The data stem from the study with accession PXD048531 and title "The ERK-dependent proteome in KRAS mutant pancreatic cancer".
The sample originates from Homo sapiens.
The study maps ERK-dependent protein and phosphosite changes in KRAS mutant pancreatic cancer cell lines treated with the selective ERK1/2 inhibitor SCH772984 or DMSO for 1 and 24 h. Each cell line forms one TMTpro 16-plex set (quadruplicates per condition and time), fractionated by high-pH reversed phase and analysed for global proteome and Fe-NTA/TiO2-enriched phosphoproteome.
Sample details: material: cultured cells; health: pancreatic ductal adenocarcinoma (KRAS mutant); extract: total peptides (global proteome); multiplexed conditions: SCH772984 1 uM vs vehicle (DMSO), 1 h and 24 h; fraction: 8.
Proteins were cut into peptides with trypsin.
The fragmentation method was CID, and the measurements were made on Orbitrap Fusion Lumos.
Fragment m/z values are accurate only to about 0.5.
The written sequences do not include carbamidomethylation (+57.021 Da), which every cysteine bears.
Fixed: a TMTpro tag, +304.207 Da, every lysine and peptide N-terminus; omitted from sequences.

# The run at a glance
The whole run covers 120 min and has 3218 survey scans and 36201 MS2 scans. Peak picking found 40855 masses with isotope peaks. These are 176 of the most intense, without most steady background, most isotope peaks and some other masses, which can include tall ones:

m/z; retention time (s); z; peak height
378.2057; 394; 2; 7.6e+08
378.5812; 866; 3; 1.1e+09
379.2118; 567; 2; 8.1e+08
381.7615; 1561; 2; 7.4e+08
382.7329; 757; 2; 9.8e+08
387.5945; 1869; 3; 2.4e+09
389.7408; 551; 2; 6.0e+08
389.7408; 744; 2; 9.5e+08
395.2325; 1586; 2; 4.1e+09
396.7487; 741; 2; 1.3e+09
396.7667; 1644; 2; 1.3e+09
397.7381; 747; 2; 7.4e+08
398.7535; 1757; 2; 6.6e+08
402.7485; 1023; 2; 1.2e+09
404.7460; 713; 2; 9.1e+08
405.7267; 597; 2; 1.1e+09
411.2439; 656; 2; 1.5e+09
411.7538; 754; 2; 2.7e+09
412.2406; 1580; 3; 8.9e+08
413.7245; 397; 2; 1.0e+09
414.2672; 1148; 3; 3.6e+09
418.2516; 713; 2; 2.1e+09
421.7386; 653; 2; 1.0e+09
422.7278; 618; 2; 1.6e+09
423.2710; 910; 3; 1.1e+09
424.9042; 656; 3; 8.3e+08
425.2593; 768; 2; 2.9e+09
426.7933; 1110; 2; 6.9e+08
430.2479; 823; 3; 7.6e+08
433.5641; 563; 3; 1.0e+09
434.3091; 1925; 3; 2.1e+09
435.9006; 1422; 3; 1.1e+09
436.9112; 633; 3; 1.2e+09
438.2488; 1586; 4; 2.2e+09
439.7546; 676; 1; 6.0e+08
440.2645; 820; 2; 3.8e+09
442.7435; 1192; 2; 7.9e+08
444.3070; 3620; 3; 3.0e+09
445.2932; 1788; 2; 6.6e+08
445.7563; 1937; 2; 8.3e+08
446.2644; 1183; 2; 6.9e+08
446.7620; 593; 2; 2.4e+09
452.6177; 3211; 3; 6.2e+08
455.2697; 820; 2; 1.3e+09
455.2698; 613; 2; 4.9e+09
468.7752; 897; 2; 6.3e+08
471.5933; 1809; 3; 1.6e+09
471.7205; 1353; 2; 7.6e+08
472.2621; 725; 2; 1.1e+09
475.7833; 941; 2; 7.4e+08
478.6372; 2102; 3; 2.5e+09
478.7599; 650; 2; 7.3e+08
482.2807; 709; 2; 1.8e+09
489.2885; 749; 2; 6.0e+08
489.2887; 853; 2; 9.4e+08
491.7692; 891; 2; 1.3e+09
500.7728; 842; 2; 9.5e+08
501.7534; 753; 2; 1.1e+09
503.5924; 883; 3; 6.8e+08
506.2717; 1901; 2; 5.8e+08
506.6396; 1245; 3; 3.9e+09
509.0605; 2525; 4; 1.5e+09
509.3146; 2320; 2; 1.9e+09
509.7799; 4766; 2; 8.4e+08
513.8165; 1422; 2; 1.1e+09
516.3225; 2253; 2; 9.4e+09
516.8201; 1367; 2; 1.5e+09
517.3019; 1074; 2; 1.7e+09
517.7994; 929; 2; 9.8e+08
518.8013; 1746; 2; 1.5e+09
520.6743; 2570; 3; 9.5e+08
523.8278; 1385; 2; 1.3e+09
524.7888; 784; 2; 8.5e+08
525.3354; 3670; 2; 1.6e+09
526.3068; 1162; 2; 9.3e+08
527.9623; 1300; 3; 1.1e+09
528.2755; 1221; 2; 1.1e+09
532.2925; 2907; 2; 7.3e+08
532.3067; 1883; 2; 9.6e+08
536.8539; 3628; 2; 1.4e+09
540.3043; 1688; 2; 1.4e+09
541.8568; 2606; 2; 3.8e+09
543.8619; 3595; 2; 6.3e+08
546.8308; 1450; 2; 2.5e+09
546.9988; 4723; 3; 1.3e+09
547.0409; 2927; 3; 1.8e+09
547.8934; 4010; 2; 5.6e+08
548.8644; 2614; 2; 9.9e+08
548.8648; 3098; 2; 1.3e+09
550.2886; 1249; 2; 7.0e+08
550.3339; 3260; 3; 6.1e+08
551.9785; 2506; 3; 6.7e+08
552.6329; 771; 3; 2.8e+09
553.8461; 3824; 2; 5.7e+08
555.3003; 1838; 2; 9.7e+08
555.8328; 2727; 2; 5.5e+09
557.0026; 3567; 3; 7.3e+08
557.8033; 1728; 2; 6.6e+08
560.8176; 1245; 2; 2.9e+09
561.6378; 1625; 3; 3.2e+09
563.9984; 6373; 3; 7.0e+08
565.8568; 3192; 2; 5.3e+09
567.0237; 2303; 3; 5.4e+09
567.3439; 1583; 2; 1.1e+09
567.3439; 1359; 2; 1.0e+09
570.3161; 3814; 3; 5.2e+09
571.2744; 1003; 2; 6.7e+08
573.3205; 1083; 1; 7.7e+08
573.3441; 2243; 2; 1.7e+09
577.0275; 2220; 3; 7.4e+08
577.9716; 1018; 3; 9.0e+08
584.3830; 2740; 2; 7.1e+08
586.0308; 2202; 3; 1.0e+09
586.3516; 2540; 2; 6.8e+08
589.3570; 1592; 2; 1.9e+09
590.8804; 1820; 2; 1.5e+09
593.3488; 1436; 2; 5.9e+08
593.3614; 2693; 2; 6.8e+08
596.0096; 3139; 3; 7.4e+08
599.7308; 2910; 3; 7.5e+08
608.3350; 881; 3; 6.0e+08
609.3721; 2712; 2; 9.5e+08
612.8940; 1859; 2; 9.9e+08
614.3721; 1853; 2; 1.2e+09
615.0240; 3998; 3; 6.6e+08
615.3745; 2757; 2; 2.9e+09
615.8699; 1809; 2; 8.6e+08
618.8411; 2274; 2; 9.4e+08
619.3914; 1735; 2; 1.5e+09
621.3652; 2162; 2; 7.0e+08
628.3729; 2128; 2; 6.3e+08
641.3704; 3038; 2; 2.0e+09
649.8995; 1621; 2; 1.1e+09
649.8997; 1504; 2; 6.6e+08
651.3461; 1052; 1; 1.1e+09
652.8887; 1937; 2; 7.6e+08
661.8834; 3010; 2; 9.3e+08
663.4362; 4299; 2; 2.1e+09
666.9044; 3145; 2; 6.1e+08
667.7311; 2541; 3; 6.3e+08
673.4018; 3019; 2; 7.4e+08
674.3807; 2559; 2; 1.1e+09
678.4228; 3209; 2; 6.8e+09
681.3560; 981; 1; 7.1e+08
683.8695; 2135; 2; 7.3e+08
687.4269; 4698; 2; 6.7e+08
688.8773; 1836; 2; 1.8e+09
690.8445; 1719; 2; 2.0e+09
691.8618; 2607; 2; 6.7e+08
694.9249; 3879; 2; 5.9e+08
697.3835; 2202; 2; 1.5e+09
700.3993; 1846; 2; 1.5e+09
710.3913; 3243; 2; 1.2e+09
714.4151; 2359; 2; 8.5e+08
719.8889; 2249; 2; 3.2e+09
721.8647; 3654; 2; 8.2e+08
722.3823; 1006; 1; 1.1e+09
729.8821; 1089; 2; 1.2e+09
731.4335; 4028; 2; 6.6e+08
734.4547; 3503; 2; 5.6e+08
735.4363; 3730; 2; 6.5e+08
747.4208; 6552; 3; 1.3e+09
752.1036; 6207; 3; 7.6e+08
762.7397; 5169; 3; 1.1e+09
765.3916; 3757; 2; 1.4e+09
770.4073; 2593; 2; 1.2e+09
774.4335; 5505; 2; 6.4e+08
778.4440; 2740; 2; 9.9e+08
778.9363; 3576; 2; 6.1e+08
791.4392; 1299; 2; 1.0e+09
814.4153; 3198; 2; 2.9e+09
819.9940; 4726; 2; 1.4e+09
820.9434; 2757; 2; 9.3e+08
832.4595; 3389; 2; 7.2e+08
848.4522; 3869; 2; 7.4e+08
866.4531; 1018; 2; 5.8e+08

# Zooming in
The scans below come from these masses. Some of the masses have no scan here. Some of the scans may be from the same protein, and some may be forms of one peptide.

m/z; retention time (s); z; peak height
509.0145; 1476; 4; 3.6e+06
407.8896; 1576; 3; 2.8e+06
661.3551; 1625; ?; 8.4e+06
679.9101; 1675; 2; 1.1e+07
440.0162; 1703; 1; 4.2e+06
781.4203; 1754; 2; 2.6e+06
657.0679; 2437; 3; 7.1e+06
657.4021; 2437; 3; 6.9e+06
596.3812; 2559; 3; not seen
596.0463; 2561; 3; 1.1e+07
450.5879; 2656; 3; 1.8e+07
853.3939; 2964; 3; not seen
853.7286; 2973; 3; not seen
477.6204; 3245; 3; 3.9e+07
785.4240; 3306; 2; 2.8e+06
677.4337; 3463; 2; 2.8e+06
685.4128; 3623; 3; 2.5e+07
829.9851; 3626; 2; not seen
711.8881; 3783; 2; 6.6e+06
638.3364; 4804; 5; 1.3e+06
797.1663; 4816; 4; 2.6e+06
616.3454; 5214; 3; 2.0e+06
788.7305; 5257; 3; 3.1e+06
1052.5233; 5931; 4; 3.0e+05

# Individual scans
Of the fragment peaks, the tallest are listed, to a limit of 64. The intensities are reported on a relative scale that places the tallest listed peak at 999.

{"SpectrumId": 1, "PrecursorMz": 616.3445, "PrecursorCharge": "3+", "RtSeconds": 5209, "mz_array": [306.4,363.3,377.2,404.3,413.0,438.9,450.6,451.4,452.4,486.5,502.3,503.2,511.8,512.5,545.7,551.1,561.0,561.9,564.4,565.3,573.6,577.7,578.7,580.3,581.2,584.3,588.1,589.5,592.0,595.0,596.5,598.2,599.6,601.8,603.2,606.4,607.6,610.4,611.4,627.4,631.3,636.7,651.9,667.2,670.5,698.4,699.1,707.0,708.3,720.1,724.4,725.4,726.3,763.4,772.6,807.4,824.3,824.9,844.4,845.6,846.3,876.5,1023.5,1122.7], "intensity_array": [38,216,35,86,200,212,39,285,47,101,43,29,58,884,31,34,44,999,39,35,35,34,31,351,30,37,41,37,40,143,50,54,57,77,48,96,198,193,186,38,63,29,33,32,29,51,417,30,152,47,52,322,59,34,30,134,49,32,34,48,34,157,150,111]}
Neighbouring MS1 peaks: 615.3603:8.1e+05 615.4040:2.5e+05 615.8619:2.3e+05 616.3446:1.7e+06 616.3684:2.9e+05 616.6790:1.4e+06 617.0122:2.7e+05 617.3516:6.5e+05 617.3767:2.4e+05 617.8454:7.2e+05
Identified fragments:
451.4 y1 +K
725.4 y3 +NC
363.3 y3(2+)
413.0 y4(2+) +V
486.5 y5(2+) +F
607.6 y7(2+) +EL
763.4 b4
876.5 b5 +L
438.9 b5(2+)
1023.5 b6 +F
512.5 b6(2+)
1122.7 b7 +V
561.9 b7(2+)
699.1 b9(2+) +NC
708.3 y3-NH3
807.4 y4-NH3
606.4 a3
452.4 y1 M+1
726.3 y3 M+1
Plausible peptides:
#1 TVEELFVNCK, 99%
Protein: Activating signal cointegrator 1 complex subunit 3 (ASCC3, Q8N3C0)

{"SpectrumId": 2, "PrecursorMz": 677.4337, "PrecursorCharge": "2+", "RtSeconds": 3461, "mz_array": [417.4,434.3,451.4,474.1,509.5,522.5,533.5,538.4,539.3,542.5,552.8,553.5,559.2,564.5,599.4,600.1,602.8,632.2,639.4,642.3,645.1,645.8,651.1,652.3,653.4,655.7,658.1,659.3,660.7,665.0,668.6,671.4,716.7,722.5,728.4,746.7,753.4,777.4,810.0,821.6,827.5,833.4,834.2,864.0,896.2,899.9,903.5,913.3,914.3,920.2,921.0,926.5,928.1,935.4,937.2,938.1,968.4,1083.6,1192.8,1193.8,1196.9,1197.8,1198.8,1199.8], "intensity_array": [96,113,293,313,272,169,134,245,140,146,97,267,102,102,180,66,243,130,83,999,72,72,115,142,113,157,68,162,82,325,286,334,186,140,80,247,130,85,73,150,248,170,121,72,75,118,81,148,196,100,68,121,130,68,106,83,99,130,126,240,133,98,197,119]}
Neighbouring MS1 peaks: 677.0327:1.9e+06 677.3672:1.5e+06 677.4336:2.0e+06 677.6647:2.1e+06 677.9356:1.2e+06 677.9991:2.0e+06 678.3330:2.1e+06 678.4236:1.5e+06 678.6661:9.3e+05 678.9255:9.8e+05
Identified fragments:
451.4 y1 +K
522.5 y2 +A
722.5 y4 +SL
821.6 y5 +V
434.3 b1 +E
533.5 b2 +V
903.5 b6
668.6 precursor-H2O(2+)
Plausible peptides:
#1 EVVSLAK, 70%
#2 IDVASIK, 10%
#3 DLVASLK, 5%
#4 something else, 15%
Different peptides fit this precursor.
Protein: Transcription elongation factor A protein 3 (TCEA3, O75764), if the peptide is right

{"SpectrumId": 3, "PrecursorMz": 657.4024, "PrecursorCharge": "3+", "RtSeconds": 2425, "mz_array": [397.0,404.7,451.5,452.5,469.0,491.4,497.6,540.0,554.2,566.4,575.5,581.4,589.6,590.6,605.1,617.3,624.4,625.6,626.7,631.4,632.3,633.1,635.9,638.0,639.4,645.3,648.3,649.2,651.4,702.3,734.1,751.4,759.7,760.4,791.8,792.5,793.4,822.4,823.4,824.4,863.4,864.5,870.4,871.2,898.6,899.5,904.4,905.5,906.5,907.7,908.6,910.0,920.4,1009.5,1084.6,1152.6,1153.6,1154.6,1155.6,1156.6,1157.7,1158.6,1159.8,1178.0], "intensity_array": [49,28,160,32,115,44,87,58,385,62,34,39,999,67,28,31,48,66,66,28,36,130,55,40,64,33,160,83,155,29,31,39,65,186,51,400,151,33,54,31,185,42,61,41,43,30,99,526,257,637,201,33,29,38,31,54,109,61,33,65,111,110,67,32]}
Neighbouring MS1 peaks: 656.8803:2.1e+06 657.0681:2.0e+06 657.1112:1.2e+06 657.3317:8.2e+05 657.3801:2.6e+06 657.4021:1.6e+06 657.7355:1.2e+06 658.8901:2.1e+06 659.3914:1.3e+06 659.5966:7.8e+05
Identified fragments:
451.5 y1 +K
566.4 y2 +D
792.5 y4 +PE
863.4 y5 +A
469.0 b3(2+) +KAQ
497.6 b4(2+) +G
554.2 b5(2+) +I
589.6 b6(2+) +A
638.0 b7(2+) +P
760.4 b9(2+) +ED
651.4 precursor-H2O(3+)
452.5 y1 M+1
793.4 y4 M+1
864.5 y5 M+1
Plausible peptides:
#1 KAQGIAPEDK via the M+1 peak, 99%
Protein: Peptidyl-prolyl cis-trans isomerase D (PPID, Q08752)

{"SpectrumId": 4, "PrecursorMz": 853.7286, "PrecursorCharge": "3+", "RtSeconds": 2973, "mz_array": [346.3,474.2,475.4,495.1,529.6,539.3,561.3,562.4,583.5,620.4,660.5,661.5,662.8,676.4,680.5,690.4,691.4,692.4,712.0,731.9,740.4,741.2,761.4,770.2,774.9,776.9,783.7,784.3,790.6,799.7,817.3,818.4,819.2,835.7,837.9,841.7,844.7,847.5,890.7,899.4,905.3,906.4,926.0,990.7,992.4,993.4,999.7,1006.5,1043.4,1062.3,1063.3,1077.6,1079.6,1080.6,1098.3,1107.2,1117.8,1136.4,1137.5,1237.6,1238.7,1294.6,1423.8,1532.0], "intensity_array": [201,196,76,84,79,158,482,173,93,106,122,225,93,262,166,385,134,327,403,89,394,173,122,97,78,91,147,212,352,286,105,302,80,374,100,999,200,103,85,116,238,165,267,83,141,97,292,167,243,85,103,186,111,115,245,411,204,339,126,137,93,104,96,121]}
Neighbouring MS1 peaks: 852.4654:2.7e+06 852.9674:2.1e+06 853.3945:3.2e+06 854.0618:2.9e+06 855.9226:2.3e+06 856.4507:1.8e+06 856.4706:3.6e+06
Identified fragments:
346.3 y4
474.2 y6 +GA
561.3 y7 +S
690.4 y8 +E
761.4 y9 +A
905.3 y11 +GS
992.4 y12 +S
1079.6 y13 +S
1136.4 y14 +G
661.5 y17(2+) +GGA
776.9 y19(2+) +AC
841.7 y20(2+) +E
620.4 b3 +SLD
790.6 b5 +GL
1006.5 b7 +SE
1077.6 b8 +A
1237.6 b9 +C
1294.6 b10 +G
712.0 b12(2+) +GA
740.4 b13(2+) +G
784.3 b14(2+) +S
899.4 b17(2+) +SGS
999.7 b19(2+) +AE
1043.4 b20(2+) +S
1107.2 b22(2+) +GA
774.9 b14-H2O(2+)
818.4 b15-H2O(2+)
926.0 b18-H2O(2+)
990.7 b19-H2O(2+)
475.4 y6 M+1
562.4 y7 M+1
691.4 y8 M+1
906.4 y11 M+1
993.4 y12 M+1
1137.5 y14 M+1
1238.7 b9 M+1
Plausible peptides:
#1 SLDGLSEACGGAGSSGSAESGAGGGR via the M+1 peak, 99%
Protein: BLOC-1-related complex subunit 6 (BORCS6, Q96GS4)

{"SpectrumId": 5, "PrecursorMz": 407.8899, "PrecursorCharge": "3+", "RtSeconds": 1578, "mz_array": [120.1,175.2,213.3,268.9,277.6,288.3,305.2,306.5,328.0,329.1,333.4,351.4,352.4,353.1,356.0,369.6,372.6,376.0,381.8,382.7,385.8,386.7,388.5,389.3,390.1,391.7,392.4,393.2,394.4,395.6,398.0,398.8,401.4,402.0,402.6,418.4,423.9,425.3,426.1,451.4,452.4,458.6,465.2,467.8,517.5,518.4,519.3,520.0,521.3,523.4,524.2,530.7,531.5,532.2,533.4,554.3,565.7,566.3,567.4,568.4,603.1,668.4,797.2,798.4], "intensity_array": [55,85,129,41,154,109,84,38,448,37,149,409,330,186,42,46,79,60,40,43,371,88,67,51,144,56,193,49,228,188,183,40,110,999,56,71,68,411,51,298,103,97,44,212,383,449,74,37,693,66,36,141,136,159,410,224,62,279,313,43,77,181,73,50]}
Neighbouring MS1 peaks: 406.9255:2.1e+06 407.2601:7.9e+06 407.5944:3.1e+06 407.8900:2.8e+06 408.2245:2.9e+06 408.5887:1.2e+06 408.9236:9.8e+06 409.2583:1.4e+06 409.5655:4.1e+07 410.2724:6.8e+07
Identified fragments:
175.2 y1 +R
288.3 y2 +I
425.3 y3 +H
213.3 y3(2+)
554.3 y4 +E
351.4 y5(2+) +F
392.4 b1 +S
521.3 b2 +E
668.4 b3 +F
467.8 b5(2+) +EH
277.6 y4(2+) or y6(3+)
402.0 precursor-H2O(3+)
120.1 Imm-F
393.2 b1 M+1
Plausible peptides:
#1 SEFEHIR, 99%
Protein: Type II inositol 1,4,5-trisphosphate 5-phosphatase (INPP5B, P32019)

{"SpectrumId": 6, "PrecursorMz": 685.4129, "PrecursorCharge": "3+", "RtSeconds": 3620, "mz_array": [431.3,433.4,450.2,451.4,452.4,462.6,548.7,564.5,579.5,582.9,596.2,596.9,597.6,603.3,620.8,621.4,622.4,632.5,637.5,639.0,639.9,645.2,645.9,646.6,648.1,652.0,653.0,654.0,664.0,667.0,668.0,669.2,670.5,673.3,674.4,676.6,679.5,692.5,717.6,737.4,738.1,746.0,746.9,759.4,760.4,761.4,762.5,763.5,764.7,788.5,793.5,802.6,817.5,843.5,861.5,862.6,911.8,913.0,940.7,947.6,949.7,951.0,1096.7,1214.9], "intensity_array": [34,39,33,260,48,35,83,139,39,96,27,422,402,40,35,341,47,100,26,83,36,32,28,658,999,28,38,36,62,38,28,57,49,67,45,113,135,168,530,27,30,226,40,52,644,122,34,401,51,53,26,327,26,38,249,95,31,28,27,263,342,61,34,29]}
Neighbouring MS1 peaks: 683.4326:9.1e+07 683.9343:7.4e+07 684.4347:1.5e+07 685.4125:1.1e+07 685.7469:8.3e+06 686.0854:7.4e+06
Identified fragments:
451.4 y1 +K
564.5 y2 +L
621.4 y3 +G
692.5 y4 +A
763.5 y5 +A
862.6 y6 +V
1096.7 y8 +PH
548.7 y8(2+)
597.6 y9(2+) +P
648.1 y10(2+) +T
760.4 b4
861.5 b5 +T
596.9 b8(2+) +PPH
646.6 b9(2+) +V
717.6 b11(2+) +AA
802.6 b13(2+) +GL
639.0 y10-H2O(2+)
843.5 b5-H2O
746.0 b12(2+) or y12-H2O(2+)
679.5 precursor-H2O(3+)
452.4 y1 M+1
622.4 y3 M+1
761.4 b4 M+1
764.7 y5 M+1
Plausible peptides:
#1 QIVDTPPHVAAGLK, 99%
Protein: Splicing factor 45 (RBM17, Q96I25)

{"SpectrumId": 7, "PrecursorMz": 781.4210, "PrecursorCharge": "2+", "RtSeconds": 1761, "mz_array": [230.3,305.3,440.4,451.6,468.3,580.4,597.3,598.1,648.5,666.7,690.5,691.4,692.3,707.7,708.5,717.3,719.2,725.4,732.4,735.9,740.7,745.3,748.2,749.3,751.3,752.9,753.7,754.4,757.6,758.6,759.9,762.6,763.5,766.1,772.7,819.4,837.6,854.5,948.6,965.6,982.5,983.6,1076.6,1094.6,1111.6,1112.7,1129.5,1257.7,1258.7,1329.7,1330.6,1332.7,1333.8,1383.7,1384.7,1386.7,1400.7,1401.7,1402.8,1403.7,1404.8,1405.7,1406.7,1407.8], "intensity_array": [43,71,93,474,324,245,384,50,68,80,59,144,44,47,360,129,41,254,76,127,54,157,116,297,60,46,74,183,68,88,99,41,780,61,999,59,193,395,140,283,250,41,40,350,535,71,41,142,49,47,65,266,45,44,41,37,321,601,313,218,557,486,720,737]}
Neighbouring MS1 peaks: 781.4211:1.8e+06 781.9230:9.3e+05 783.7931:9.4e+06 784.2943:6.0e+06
Identified fragments:
580.4 y2 +EK
708.5 y3 +Q
837.6 y4 +E
965.6 y5 +Q
1094.6 y6 +E
468.3 b1 +Y
597.3 b2 +E
725.4 b3 +Q
854.5 b4 +E
982.5 b5 +Q
1111.6 b6 +E
690.5 y3-H2O
691.4 y3-NH3
819.4 y4-H2O
948.6 y5-NH3
1076.6 y6-H2O
440.4 a1
772.7 precursor-H2O(2+)
692.3 y3-NH3 M+1
983.6 b5 M+1
1112.7 b6 M+1
Plausible peptides:
#1 YEQEQEK, 99%
Protein: Translation initiation factor IF-2, mitochondrial (MTIF2, P46199)

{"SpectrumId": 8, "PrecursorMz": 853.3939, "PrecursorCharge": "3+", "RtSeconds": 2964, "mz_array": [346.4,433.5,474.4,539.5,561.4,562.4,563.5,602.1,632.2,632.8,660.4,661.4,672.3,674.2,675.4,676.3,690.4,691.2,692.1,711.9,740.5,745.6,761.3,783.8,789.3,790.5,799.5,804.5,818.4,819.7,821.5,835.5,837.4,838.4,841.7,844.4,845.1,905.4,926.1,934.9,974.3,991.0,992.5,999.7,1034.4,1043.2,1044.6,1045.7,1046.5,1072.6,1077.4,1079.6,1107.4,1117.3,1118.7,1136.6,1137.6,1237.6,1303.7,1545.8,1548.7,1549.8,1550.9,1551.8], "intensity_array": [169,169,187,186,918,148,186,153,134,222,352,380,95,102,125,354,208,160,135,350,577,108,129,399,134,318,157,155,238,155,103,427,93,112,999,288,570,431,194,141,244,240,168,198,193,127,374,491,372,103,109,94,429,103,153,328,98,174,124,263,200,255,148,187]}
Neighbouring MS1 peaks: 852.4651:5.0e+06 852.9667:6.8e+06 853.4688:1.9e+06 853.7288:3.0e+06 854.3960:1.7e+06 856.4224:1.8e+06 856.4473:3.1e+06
Identified fragments:
346.4 y4
474.4 y6 +GA
561.4 y7 +S
690.4 y8 +E
761.3 y9 +A
905.4 y11 +GS
992.5 y12 +S
1079.6 y13 +S
1136.6 y14 +G
632.8 y16(2+) +GA
661.4 y17(2+) +G
841.7 y20(2+) +EAC
790.5 b5
1237.6 b9
740.5 b13(2+)
783.8 b14(2+) +S
934.9 b18(2+)
999.7 b19(2+) +E
1043.2 b20(2+) +S
1107.4 b22(2+) +GA
672.3 y8-H2O
926.1 b18-H2O(2+)
562.4 y7 M+1
1137.6 y14 M+1
Plausible peptides:
#1 SLDGLSEACGGAGSSGSAESGAGGGR, 99%
Protein: BLOC-1-related complex subunit 6 (BORCS6, Q96GS4)

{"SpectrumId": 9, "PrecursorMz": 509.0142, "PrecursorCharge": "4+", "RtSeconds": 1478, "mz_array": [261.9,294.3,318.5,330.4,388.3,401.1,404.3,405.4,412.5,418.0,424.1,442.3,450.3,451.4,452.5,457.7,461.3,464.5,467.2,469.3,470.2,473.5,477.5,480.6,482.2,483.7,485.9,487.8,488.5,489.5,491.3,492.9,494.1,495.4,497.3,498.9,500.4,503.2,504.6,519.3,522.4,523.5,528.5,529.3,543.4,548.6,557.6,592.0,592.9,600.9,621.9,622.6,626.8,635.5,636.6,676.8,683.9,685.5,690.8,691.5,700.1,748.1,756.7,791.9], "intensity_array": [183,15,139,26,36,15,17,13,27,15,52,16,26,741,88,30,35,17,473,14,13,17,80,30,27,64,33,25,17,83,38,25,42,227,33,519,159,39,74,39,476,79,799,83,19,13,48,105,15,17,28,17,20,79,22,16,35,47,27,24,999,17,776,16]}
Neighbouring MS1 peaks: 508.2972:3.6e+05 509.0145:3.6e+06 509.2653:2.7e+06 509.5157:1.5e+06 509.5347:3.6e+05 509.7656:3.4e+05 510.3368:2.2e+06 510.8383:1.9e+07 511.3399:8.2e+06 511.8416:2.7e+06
Identified fragments:
451.4 y1 +K
522.4 y2 +A
261.9 y2(2+)
318.5 y3(2+) +L
685.5 b3 +HNE
592.0 b7(2+)
700.1 b9(2+) +SE
467.2 b9(3+)
756.7 b10(2+) +L
528.5 a2 or b11(3+)
452.5 y1 M+1
523.5 y2 M+1
Plausible peptides:
#1 HNEDHMNSELAK, 99%
Protein: Activating signal cointegrator 1 complex subunit 3 (ASCC3, Q8N3C0)

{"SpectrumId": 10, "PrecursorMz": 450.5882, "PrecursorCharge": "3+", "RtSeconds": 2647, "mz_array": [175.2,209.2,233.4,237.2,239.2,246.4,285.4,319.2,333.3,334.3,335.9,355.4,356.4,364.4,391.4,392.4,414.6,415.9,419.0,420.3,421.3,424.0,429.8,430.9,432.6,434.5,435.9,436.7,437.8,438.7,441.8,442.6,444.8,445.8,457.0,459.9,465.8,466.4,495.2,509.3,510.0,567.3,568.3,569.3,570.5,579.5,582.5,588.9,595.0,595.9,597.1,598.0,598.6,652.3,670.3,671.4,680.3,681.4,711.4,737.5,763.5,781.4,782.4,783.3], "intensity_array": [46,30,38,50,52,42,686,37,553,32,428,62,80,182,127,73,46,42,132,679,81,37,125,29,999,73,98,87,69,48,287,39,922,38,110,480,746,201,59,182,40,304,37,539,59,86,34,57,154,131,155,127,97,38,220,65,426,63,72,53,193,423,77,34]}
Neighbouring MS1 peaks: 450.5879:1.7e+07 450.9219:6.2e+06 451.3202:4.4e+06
Identified fragments:
175.2 y1 +R
246.4 y2 +A
333.3 y3 +S
569.3 y5 +HV
285.4 y5(2+)
670.3 y6 +T
335.9 y6(2+)
465.8 y8(2+) +FL
420.3 b1 +D
567.3 b2 +F
680.3 b3 +L
781.4 b4 +T
391.4 b4(2+)
459.9 b5(2+) +H
509.3 b6(2+) +V
457.0 y8-H2O(2+)
763.5 b4-H2O
579.5 b8-H2O(2+)
444.8 precursor-H2O(3+)
421.3 b1 M+1
568.3 b2 M+1
570.5 y5 M+1
671.4 y6 M+1
681.4 b3 M+1
782.4 b4 M+1
Plausible peptides:
#1 DFLTHVSAR, 99%
Protein: Phosphoribosylformylglycinamidine synthase (PFAS, O15067)

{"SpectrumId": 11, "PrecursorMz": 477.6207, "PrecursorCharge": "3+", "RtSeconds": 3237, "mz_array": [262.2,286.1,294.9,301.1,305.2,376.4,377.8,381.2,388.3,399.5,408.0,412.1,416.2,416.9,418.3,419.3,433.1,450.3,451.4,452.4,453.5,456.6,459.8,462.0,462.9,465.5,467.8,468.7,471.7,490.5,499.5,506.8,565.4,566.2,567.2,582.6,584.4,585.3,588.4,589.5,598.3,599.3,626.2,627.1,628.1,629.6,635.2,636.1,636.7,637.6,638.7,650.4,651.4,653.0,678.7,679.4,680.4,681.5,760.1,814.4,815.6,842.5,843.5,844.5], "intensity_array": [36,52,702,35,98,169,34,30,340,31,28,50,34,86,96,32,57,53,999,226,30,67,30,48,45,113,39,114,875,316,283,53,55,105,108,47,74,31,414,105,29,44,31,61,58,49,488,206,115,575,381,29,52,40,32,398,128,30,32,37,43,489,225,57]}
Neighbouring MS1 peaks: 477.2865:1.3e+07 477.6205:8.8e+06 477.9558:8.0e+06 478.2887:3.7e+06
Identified fragments:
451.4 y1 +K
565.4 y2 +N
490.5 y6(2+)
376.4 b4(2+)
471.7 precursor-H2O(3+)
Plausible peptides:
#1 FVSIDNK, 50%
#2 something else, 50%
Protein: Renalase (RNLS, Q5VYX0), if the peptide is right

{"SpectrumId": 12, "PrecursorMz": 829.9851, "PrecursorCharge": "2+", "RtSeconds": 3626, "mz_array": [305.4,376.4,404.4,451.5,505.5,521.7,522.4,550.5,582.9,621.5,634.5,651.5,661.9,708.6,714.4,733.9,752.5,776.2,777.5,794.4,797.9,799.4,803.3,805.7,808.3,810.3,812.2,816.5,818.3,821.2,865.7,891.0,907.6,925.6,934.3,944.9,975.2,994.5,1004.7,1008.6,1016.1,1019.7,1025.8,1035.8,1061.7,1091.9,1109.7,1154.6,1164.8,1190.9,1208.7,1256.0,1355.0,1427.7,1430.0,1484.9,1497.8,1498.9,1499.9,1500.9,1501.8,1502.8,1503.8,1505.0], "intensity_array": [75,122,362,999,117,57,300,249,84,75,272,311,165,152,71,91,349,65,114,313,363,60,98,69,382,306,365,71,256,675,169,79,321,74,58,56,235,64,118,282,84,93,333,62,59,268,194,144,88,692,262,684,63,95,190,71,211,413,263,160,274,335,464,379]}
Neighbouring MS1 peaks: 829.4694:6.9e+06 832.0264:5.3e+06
Identified fragments:
451.5 y1 +K
550.5 y2 +V
651.5 y3 +T
752.5 y4 +T
865.7 y5 +L
1025.8 y6 +C
1154.6 y7 +E
1256.0 y8 +T
404.4 b1 +V
505.5 b2 +T
634.5 b3 +E
794.4 b4 +C
907.6 b5 +L
1008.6 b6 +T
1109.7 b7 +T
1208.7 b8 +V
1091.9 b7-H2O
376.4 a1
821.2 precursor-H2O(2+)
Plausible peptides:
#1 VTECLTTVK, 99%
Protein: DNA excision repair protein ERCC-1 (ERCC1, P07992)

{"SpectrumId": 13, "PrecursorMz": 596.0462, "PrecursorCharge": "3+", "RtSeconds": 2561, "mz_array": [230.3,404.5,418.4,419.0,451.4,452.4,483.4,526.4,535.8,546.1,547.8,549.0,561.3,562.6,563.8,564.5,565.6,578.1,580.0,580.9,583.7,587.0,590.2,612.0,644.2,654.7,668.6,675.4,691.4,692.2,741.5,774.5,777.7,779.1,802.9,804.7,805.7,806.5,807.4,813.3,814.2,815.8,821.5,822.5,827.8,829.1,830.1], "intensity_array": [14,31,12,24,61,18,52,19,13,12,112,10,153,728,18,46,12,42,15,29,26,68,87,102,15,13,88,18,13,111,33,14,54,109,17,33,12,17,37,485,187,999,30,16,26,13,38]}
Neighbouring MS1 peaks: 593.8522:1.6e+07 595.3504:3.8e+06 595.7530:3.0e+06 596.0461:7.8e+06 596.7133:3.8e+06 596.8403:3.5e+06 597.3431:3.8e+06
Identified fragments:
451.4 y1 +K
564.5 y2 +L
821.5 y4 +EQ
692.2 y6(2+) +KE
404.5 b1 +V
419.0 b2(2+) +K
483.4 b3(2+) +E
547.8 b4(2+) +E
612.0 b5(2+) +Q
668.6 b6(2+) +L
590.2 precursor-H2O(3+)
452.4 y1 M+1
565.6 y2 M+1
822.5 y4 M+1
Plausible peptides:
#1 VKEEQLK, 85%
#2 LKEDQIK, 5%
Different peptides fit this precursor.
Protein: Eukaryotic translation initiation factor 1b (EIF1B, O60739) (or a close relative)

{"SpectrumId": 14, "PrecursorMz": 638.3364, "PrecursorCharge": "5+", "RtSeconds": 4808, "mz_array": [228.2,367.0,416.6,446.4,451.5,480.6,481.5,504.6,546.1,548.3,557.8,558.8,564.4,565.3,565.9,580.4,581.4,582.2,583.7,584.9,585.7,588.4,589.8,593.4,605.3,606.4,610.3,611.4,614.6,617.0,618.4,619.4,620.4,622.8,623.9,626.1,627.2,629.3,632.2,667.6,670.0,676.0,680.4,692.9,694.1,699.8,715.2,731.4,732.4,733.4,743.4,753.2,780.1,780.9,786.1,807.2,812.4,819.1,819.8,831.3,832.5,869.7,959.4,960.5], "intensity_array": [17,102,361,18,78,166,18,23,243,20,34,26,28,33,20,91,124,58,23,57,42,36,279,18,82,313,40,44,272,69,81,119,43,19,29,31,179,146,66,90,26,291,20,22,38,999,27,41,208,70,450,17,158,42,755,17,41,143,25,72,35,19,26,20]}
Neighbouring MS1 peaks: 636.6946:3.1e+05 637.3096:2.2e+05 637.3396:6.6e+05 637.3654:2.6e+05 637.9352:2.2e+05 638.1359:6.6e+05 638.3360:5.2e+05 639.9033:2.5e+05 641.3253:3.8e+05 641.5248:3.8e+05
Identified fragments:
451.5 y1 +K
588.4 y2 +H
614.6 y8(2+)
580.4 y13(3+)
618.4 y14(3+) +N
676.0 y16(3+) +DG
699.8 y17(3+) +A
743.4 y18(3+) +M
786.1 y19(3+) +Q
819.1 y20(3+) +V
548.3 b2 +EN
619.4 b3 +A
732.4 b4 +L
416.6 b5(2+) +V
480.6 b6(2+) +Q
546.1 b7(2+) +M
581.4 b8(2+) +A
667.6 b10(2+) +DG
620.4 b3 M+1
733.4 b4 M+1
Plausible peptides:
#1 ENALVQMADGNQAQLAMSHLNGHK via the M+2 peak, 98%
Protein: Polypyrimidine tract-binding protein 1 (PTBP1, P26599)

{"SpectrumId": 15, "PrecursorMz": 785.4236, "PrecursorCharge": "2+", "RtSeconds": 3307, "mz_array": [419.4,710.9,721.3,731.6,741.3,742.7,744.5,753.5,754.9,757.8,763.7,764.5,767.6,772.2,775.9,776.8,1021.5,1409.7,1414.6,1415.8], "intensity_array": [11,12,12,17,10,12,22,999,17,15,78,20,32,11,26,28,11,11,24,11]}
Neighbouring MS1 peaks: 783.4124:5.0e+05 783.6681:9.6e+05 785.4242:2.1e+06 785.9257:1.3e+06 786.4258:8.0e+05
Identified fragments:
763.7 y6
764.5 y6 M+1
Plausible peptides:
#1 NM[Oxidation]QITILTCR, 90%
Protein: Proteasome assembly chaperone 1 (PSMG1, O95456)

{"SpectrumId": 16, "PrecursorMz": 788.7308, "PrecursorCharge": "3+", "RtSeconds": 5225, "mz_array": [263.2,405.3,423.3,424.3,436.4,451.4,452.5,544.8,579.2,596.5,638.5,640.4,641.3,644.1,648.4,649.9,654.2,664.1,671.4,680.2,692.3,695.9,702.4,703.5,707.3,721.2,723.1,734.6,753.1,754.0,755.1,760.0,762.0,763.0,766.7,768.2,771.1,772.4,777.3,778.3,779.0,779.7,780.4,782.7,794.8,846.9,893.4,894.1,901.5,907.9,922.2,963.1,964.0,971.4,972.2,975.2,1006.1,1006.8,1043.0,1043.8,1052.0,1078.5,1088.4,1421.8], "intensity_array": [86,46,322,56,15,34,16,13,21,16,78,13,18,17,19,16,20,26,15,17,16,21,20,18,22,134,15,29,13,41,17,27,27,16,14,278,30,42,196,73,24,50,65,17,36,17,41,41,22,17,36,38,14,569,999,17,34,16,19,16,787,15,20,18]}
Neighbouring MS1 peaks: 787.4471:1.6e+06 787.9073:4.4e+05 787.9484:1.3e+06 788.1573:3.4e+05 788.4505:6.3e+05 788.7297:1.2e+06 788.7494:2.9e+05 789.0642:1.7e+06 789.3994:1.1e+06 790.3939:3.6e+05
Identified fragments:
263.2 y2 +PF
423.3 y3 +C
777.3 y7
664.1 b9(2+)
721.2 b10(2+) +N
794.8 b11(2+) +F
893.4 b13(2+) +PT
922.2 b14(2+) +G
971.4 b15(2+) +V
1052.0 b16(2+) +C
405.3 y3-H2O
780.4 y14-H2O(2+)
424.3 y3 M+1
778.3 y7 M+1
Plausible peptides:
#1 HVVFTAETHNFPTGVCPF, 99%
Protein: Phosphoribosylformylglycinamidine synthase (PFAS, O15067)

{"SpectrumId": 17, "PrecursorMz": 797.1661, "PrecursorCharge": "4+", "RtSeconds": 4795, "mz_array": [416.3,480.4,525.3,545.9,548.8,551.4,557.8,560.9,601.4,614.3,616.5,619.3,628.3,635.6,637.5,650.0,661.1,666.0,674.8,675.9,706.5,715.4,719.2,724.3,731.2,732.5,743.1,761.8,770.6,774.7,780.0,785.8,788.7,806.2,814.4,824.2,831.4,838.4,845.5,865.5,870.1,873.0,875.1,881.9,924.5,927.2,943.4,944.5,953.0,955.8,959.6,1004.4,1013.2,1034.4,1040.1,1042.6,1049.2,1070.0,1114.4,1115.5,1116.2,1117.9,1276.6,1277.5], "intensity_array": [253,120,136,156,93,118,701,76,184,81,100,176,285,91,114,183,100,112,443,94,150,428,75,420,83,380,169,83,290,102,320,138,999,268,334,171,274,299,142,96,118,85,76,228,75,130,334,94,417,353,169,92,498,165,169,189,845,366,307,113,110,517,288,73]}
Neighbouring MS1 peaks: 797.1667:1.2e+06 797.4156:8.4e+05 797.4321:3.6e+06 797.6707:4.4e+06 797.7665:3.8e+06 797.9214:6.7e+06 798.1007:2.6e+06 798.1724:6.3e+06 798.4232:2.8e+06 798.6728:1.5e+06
Identified fragments:
548.8 y7(2+)
614.3 y8(2+) +M
650.0 y9(2+) +A
706.5 y10(2+) +L
770.6 y11(2+) +Q
806.2 y12(2+) +A
870.1 y13(2+) +Q
927.2 y14(2+) +N
955.8 y15(2+) +G
637.5 y15(3+)
1013.2 y16(2+) +D
1114.4 y18(2+) +MA
743.1 y18(3+)
619.3 b3 +ENA
732.5 b4 +L
831.4 b5 +V
959.6 b6 +Q
1276.6 b9 +MAD
788.7 b12(2+) +GNQ
824.2 b13(2+) +A
628.3 y3-NH3
601.4 b3-H2O
1277.5 b9 M+1
Plausible peptides:
#1 ENALVQMADGNQAQLAMSHLNGHK, 99%
Protein: Polypyrimidine tract-binding protein 1 (PTBP1, P26599)

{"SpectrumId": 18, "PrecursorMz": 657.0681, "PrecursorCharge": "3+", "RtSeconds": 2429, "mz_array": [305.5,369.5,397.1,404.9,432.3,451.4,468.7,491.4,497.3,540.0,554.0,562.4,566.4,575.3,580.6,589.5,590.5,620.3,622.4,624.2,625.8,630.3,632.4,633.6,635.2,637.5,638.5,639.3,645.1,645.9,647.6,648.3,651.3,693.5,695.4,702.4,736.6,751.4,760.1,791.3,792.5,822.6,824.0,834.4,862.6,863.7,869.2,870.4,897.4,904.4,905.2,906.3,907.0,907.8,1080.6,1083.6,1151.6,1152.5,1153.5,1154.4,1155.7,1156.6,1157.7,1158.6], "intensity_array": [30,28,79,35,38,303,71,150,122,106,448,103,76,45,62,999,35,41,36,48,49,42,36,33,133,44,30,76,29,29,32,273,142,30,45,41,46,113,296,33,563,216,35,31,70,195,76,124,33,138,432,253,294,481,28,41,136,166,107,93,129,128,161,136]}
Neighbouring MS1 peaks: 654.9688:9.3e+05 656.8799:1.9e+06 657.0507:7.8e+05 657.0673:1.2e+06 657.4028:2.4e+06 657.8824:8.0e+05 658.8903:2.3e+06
Identified fragments:
451.4 y1 +K
566.4 y2 +D
695.4 y3 +E
792.5 y4 +P
863.7 y5 +A
432.3 y5(2+)
369.5 b1(2+) +K
404.9 b2(2+) +A
497.3 b4(2+) +QG
554.0 b5(2+) +I
589.5 b6(2+) +A
760.1 b9(2+) +PED
651.3 precursor-H2O(3+)
Plausible peptides:
#1 KAQGIAPEDK, 99%
Protein: Peptidyl-prolyl cis-trans isomerase D (PPID, Q08752)

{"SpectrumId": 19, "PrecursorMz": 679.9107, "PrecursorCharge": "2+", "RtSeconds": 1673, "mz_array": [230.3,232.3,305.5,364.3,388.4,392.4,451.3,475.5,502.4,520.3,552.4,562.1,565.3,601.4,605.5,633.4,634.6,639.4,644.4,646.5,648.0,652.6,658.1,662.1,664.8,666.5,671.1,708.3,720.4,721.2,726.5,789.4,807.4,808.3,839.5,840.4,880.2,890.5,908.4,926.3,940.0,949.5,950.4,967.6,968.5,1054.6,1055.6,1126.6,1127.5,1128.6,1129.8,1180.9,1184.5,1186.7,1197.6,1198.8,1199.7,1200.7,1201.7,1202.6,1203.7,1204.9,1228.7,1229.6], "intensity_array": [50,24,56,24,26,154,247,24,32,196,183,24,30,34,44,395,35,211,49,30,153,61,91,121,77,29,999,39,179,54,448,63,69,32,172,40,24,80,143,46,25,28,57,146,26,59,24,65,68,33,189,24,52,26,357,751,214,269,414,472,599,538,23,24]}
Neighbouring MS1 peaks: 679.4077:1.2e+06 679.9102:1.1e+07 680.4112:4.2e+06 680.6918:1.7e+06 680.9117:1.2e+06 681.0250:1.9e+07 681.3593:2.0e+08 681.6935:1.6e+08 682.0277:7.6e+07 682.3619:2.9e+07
Identified fragments:
451.3 y1 +K
552.4 y2 +T
639.4 y3 +S
726.5 y4 +S
839.5 y5 +L
967.6 y6 +Q
392.4 b1 +S
520.3 b2 +Q
633.4 b3 +L
720.4 b4 +S
807.4 b5 +S
908.4 b6 +T
949.5 y6-H2O
502.4 b2-H2O
789.4 b5-H2O
890.5 b6-H2O
364.3 a1
605.5 a3
671.1 precursor-H2O(2+)
808.3 b5 M+1
840.4 y5 M+1
968.5 y6 M+1
Plausible peptides:
#1 SQLSSTK, 99%
Protein: Translation initiation factor IF-2, mitochondrial (MTIF2, P46199) (or a close relative)

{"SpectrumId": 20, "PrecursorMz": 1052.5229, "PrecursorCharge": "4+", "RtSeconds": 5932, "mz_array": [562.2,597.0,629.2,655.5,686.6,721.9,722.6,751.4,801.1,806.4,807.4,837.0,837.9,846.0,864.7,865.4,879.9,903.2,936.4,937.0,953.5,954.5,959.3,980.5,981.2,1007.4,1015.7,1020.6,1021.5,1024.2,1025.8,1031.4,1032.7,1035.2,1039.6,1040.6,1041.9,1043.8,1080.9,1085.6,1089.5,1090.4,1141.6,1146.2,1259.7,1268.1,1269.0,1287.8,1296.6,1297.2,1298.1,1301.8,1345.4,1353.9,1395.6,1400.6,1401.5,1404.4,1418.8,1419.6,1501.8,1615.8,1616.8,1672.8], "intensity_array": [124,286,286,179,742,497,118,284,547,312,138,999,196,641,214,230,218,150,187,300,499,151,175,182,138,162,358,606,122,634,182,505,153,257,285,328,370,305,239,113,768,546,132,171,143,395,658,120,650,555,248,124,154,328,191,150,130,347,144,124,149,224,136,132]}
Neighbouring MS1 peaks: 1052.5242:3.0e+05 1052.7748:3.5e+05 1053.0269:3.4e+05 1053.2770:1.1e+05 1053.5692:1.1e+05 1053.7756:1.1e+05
Identified fragments:
1085.6 y4
629.2 y6(2+) +GN
686.6 y7(2+) +N[Deamidated]
721.9 y8(2+) +A
801.1 y10(2+) +SA
879.9 y12(2+) +SA
980.5 y14(2+) +SN
1024.2 y15(2+) +S
1089.5 y16(2+) +M
1146.2 y17(2+) +I
1268.1 y19(2+) +PF
846.0 y19(3+)
1296.6 y20(2+) +G
1353.9 y21(2+) +N
1404.4 y22(2+) +T
806.4 b5
953.5 b6 +F
1040.6 b7 +S
1141.6 b8 +T
1400.6 b10 +CV
1501.8 b11 +T
1615.8 b12 +N
1672.8 b13 +G
1015.7 b16(2+) +PFI
1269.0 b21(2+)
1418.8 b25(2+)
1287.8 y20-H2O(2+)
807.4 b5 M+1
954.5 b6 M+1
1401.5 b10 M+1
1616.8 b12 M+1
Plausible peptides:
#1 GSDELFSTCVTNGPFIMSSNSASAAN[Deamidated]GNDSKK, 70%
#2 GSDELFSTCVTNGPFIMSSNSASAANGN[Deamidated]DSKK, 25%
The peaks do not settle the modification site.
Protein: Polypyrimidine tract-binding protein 1 (PTBP1, P26599)

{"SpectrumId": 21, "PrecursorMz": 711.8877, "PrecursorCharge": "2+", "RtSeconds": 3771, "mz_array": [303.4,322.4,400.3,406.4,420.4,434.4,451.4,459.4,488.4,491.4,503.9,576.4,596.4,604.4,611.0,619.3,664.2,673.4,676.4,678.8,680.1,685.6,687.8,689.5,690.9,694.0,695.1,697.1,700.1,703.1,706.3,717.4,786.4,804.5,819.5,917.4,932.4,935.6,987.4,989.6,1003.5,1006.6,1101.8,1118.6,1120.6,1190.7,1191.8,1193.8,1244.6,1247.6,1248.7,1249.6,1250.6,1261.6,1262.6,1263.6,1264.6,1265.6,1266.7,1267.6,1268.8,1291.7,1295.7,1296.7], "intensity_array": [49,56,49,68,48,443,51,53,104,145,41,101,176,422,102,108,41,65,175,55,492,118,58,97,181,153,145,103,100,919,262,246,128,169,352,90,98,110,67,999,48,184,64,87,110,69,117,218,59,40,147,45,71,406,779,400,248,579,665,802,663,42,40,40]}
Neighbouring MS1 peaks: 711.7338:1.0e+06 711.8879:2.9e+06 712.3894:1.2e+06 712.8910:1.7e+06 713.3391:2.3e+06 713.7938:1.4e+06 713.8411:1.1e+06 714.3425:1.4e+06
Identified fragments:
303.4 y3 +AGR
488.4 y5 +AN
619.3 y6 +M
706.3 y7 +S
819.5 y8 +L
932.4 y9 +L
989.6 y10 +G
434.4 b1 +E
491.4 b2 +G
604.4 b3 +L
717.4 b4 +L
804.5 b5 +S
935.6 b6 +M
1006.6 b7 +A
1120.6 b8 +N
1191.8 b9 +A
1248.7 b10 +G
400.3 y4-NH3
786.4 b5-H2O
917.4 b6-H2O
576.4 a3
689.5 a4
703.1 precursor-H2O(2+)
1249.6 b10 M+1
Plausible peptides:
#1 EGLLSMANAGR, 99%
Protein: Peptidyl-prolyl cis-trans isomerase D (PPID, Q08752)

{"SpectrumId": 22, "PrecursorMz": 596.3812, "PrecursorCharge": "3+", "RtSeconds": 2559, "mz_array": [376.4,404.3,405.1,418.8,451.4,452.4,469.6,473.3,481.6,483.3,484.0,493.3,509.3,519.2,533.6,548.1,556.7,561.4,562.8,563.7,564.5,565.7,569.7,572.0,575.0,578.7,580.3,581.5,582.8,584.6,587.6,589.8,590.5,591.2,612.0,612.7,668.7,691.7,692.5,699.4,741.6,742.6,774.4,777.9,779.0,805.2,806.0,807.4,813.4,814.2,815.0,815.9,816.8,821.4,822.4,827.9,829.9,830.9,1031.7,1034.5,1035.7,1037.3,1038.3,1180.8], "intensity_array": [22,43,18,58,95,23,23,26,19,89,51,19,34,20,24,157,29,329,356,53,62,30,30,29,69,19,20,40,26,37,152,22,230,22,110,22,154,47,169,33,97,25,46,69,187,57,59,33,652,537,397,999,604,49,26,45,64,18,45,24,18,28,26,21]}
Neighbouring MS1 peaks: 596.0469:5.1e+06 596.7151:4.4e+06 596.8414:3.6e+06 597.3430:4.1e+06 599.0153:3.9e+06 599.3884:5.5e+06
Identified fragments:
451.4 y1 +K
564.5 y2 +L
692.5 y3 +Q
821.4 y4 +E
404.3 b1 +V
483.3 b3(2+) +KE
548.1 b4(2+) +E
612.0 b5(2+) +Q
668.7 b6(2+) +L
376.4 a1
590.5 precursor-H2O(3+)
452.4 y1 M+1
822.4 y4 M+1
Plausible peptides:
#1 VKEEQLK via the M+1 peak, 85%
#2 something else, 15%
Protein: Eukaryotic translation initiation factor 1b (EIF1B, O60739) (or a close relative)

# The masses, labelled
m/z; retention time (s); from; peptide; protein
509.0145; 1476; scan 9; HNEDHMNSELAK; ASCC3
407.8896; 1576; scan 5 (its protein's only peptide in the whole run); SEFEHIR; INPP5B (rests on one peptide)
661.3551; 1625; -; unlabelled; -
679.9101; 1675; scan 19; SQLSSTK; MTIF2 (or a close relative)
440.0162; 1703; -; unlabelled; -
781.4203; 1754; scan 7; YEQEQEK; MTIF2
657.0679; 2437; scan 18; KAQGIAPEDK; PPID
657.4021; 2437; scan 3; KAQGIAPEDK via the M+1 peak; PPID
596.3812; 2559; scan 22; VKEEQLK via the M+1 peak; EIF1B (or a close relative)
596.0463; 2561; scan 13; VKEEQLK; EIF1B (or a close relative)
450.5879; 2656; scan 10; DFLTHVSAR; PFAS
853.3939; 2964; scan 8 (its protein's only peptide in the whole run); SLDGLSEACGGAGSSGSAESGAGGGR; BORCS6 (rests on one peptide)
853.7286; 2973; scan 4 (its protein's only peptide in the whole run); SLDGLSEACGGAGSSGSAESGAGGGR via the M+1 peak; BORCS6 (rests on one peptide)
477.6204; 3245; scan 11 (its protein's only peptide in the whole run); FVSIDNK (uncertain); RNLS, if the peptide is right (rests on one peptide)
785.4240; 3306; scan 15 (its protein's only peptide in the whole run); NM[Oxidation]QITILTCR; PSMG1 (rests on one peptide)
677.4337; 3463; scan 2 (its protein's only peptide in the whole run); EVVSLAK (uncertain); TCEA3, if the peptide is right (rests on one peptide)
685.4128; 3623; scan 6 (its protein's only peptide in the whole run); QIVDTPPHVAAGLK; RBM17 (rests on one peptide)
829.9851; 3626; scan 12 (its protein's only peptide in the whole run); VTECLTTVK; ERCC1 (rests on one peptide)
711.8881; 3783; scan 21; EGLLSMANAGR; PPID
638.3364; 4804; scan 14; ENALVQMADGNQAQLAMSHLNGHK via the M+2 peak; PTBP1
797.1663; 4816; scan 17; ENALVQMADGNQAQLAMSHLNGHK; PTBP1
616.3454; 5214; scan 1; TVEELFVNCK; ASCC3
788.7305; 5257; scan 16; HVVFTAETHNFPTGVCPF; PFAS
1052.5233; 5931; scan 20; GSDELFSTCVTNGPFIMSSNSASAAN[Deamidated]GNDSKK (site uncertain); PTBP1

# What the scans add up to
- Scans 1 and 9: 2 peptides of Activating signal cointegrator 1 complex subunit 3 (ASCC3, Q8N3C0). These scans cover residues 1630-1639 and 1862-1873 of its 2202 residues.
- Scans 3, 18 and 21: 2 peptides of Peptidyl-prolyl cis-trans isomerase D (PPID, Q08752). These scans cover residues 115-125 and 332-341 of its 370 residues.
- Scans 7 and 19: 2 peptides of Translation initiation factor IF-2, mitochondrial (MTIF2, P46199). These scans cover residues 80-86 and 449-455 of its 727 residues. 1 of the peptides could also come from a close relative.
- Scans 10 and 16: 2 peptides of Phosphoribosylformylglycinamidine synthase (PFAS, O15067). These scans cover residues 303-320 and 573-581 of its 1338 residues.
- Scans 14, 17 and 20: 2 peptides of Polypyrimidine tract-binding protein 1 (PTBP1, P26599). These scans cover residues 15-46 and 401-424 of its 557 residues.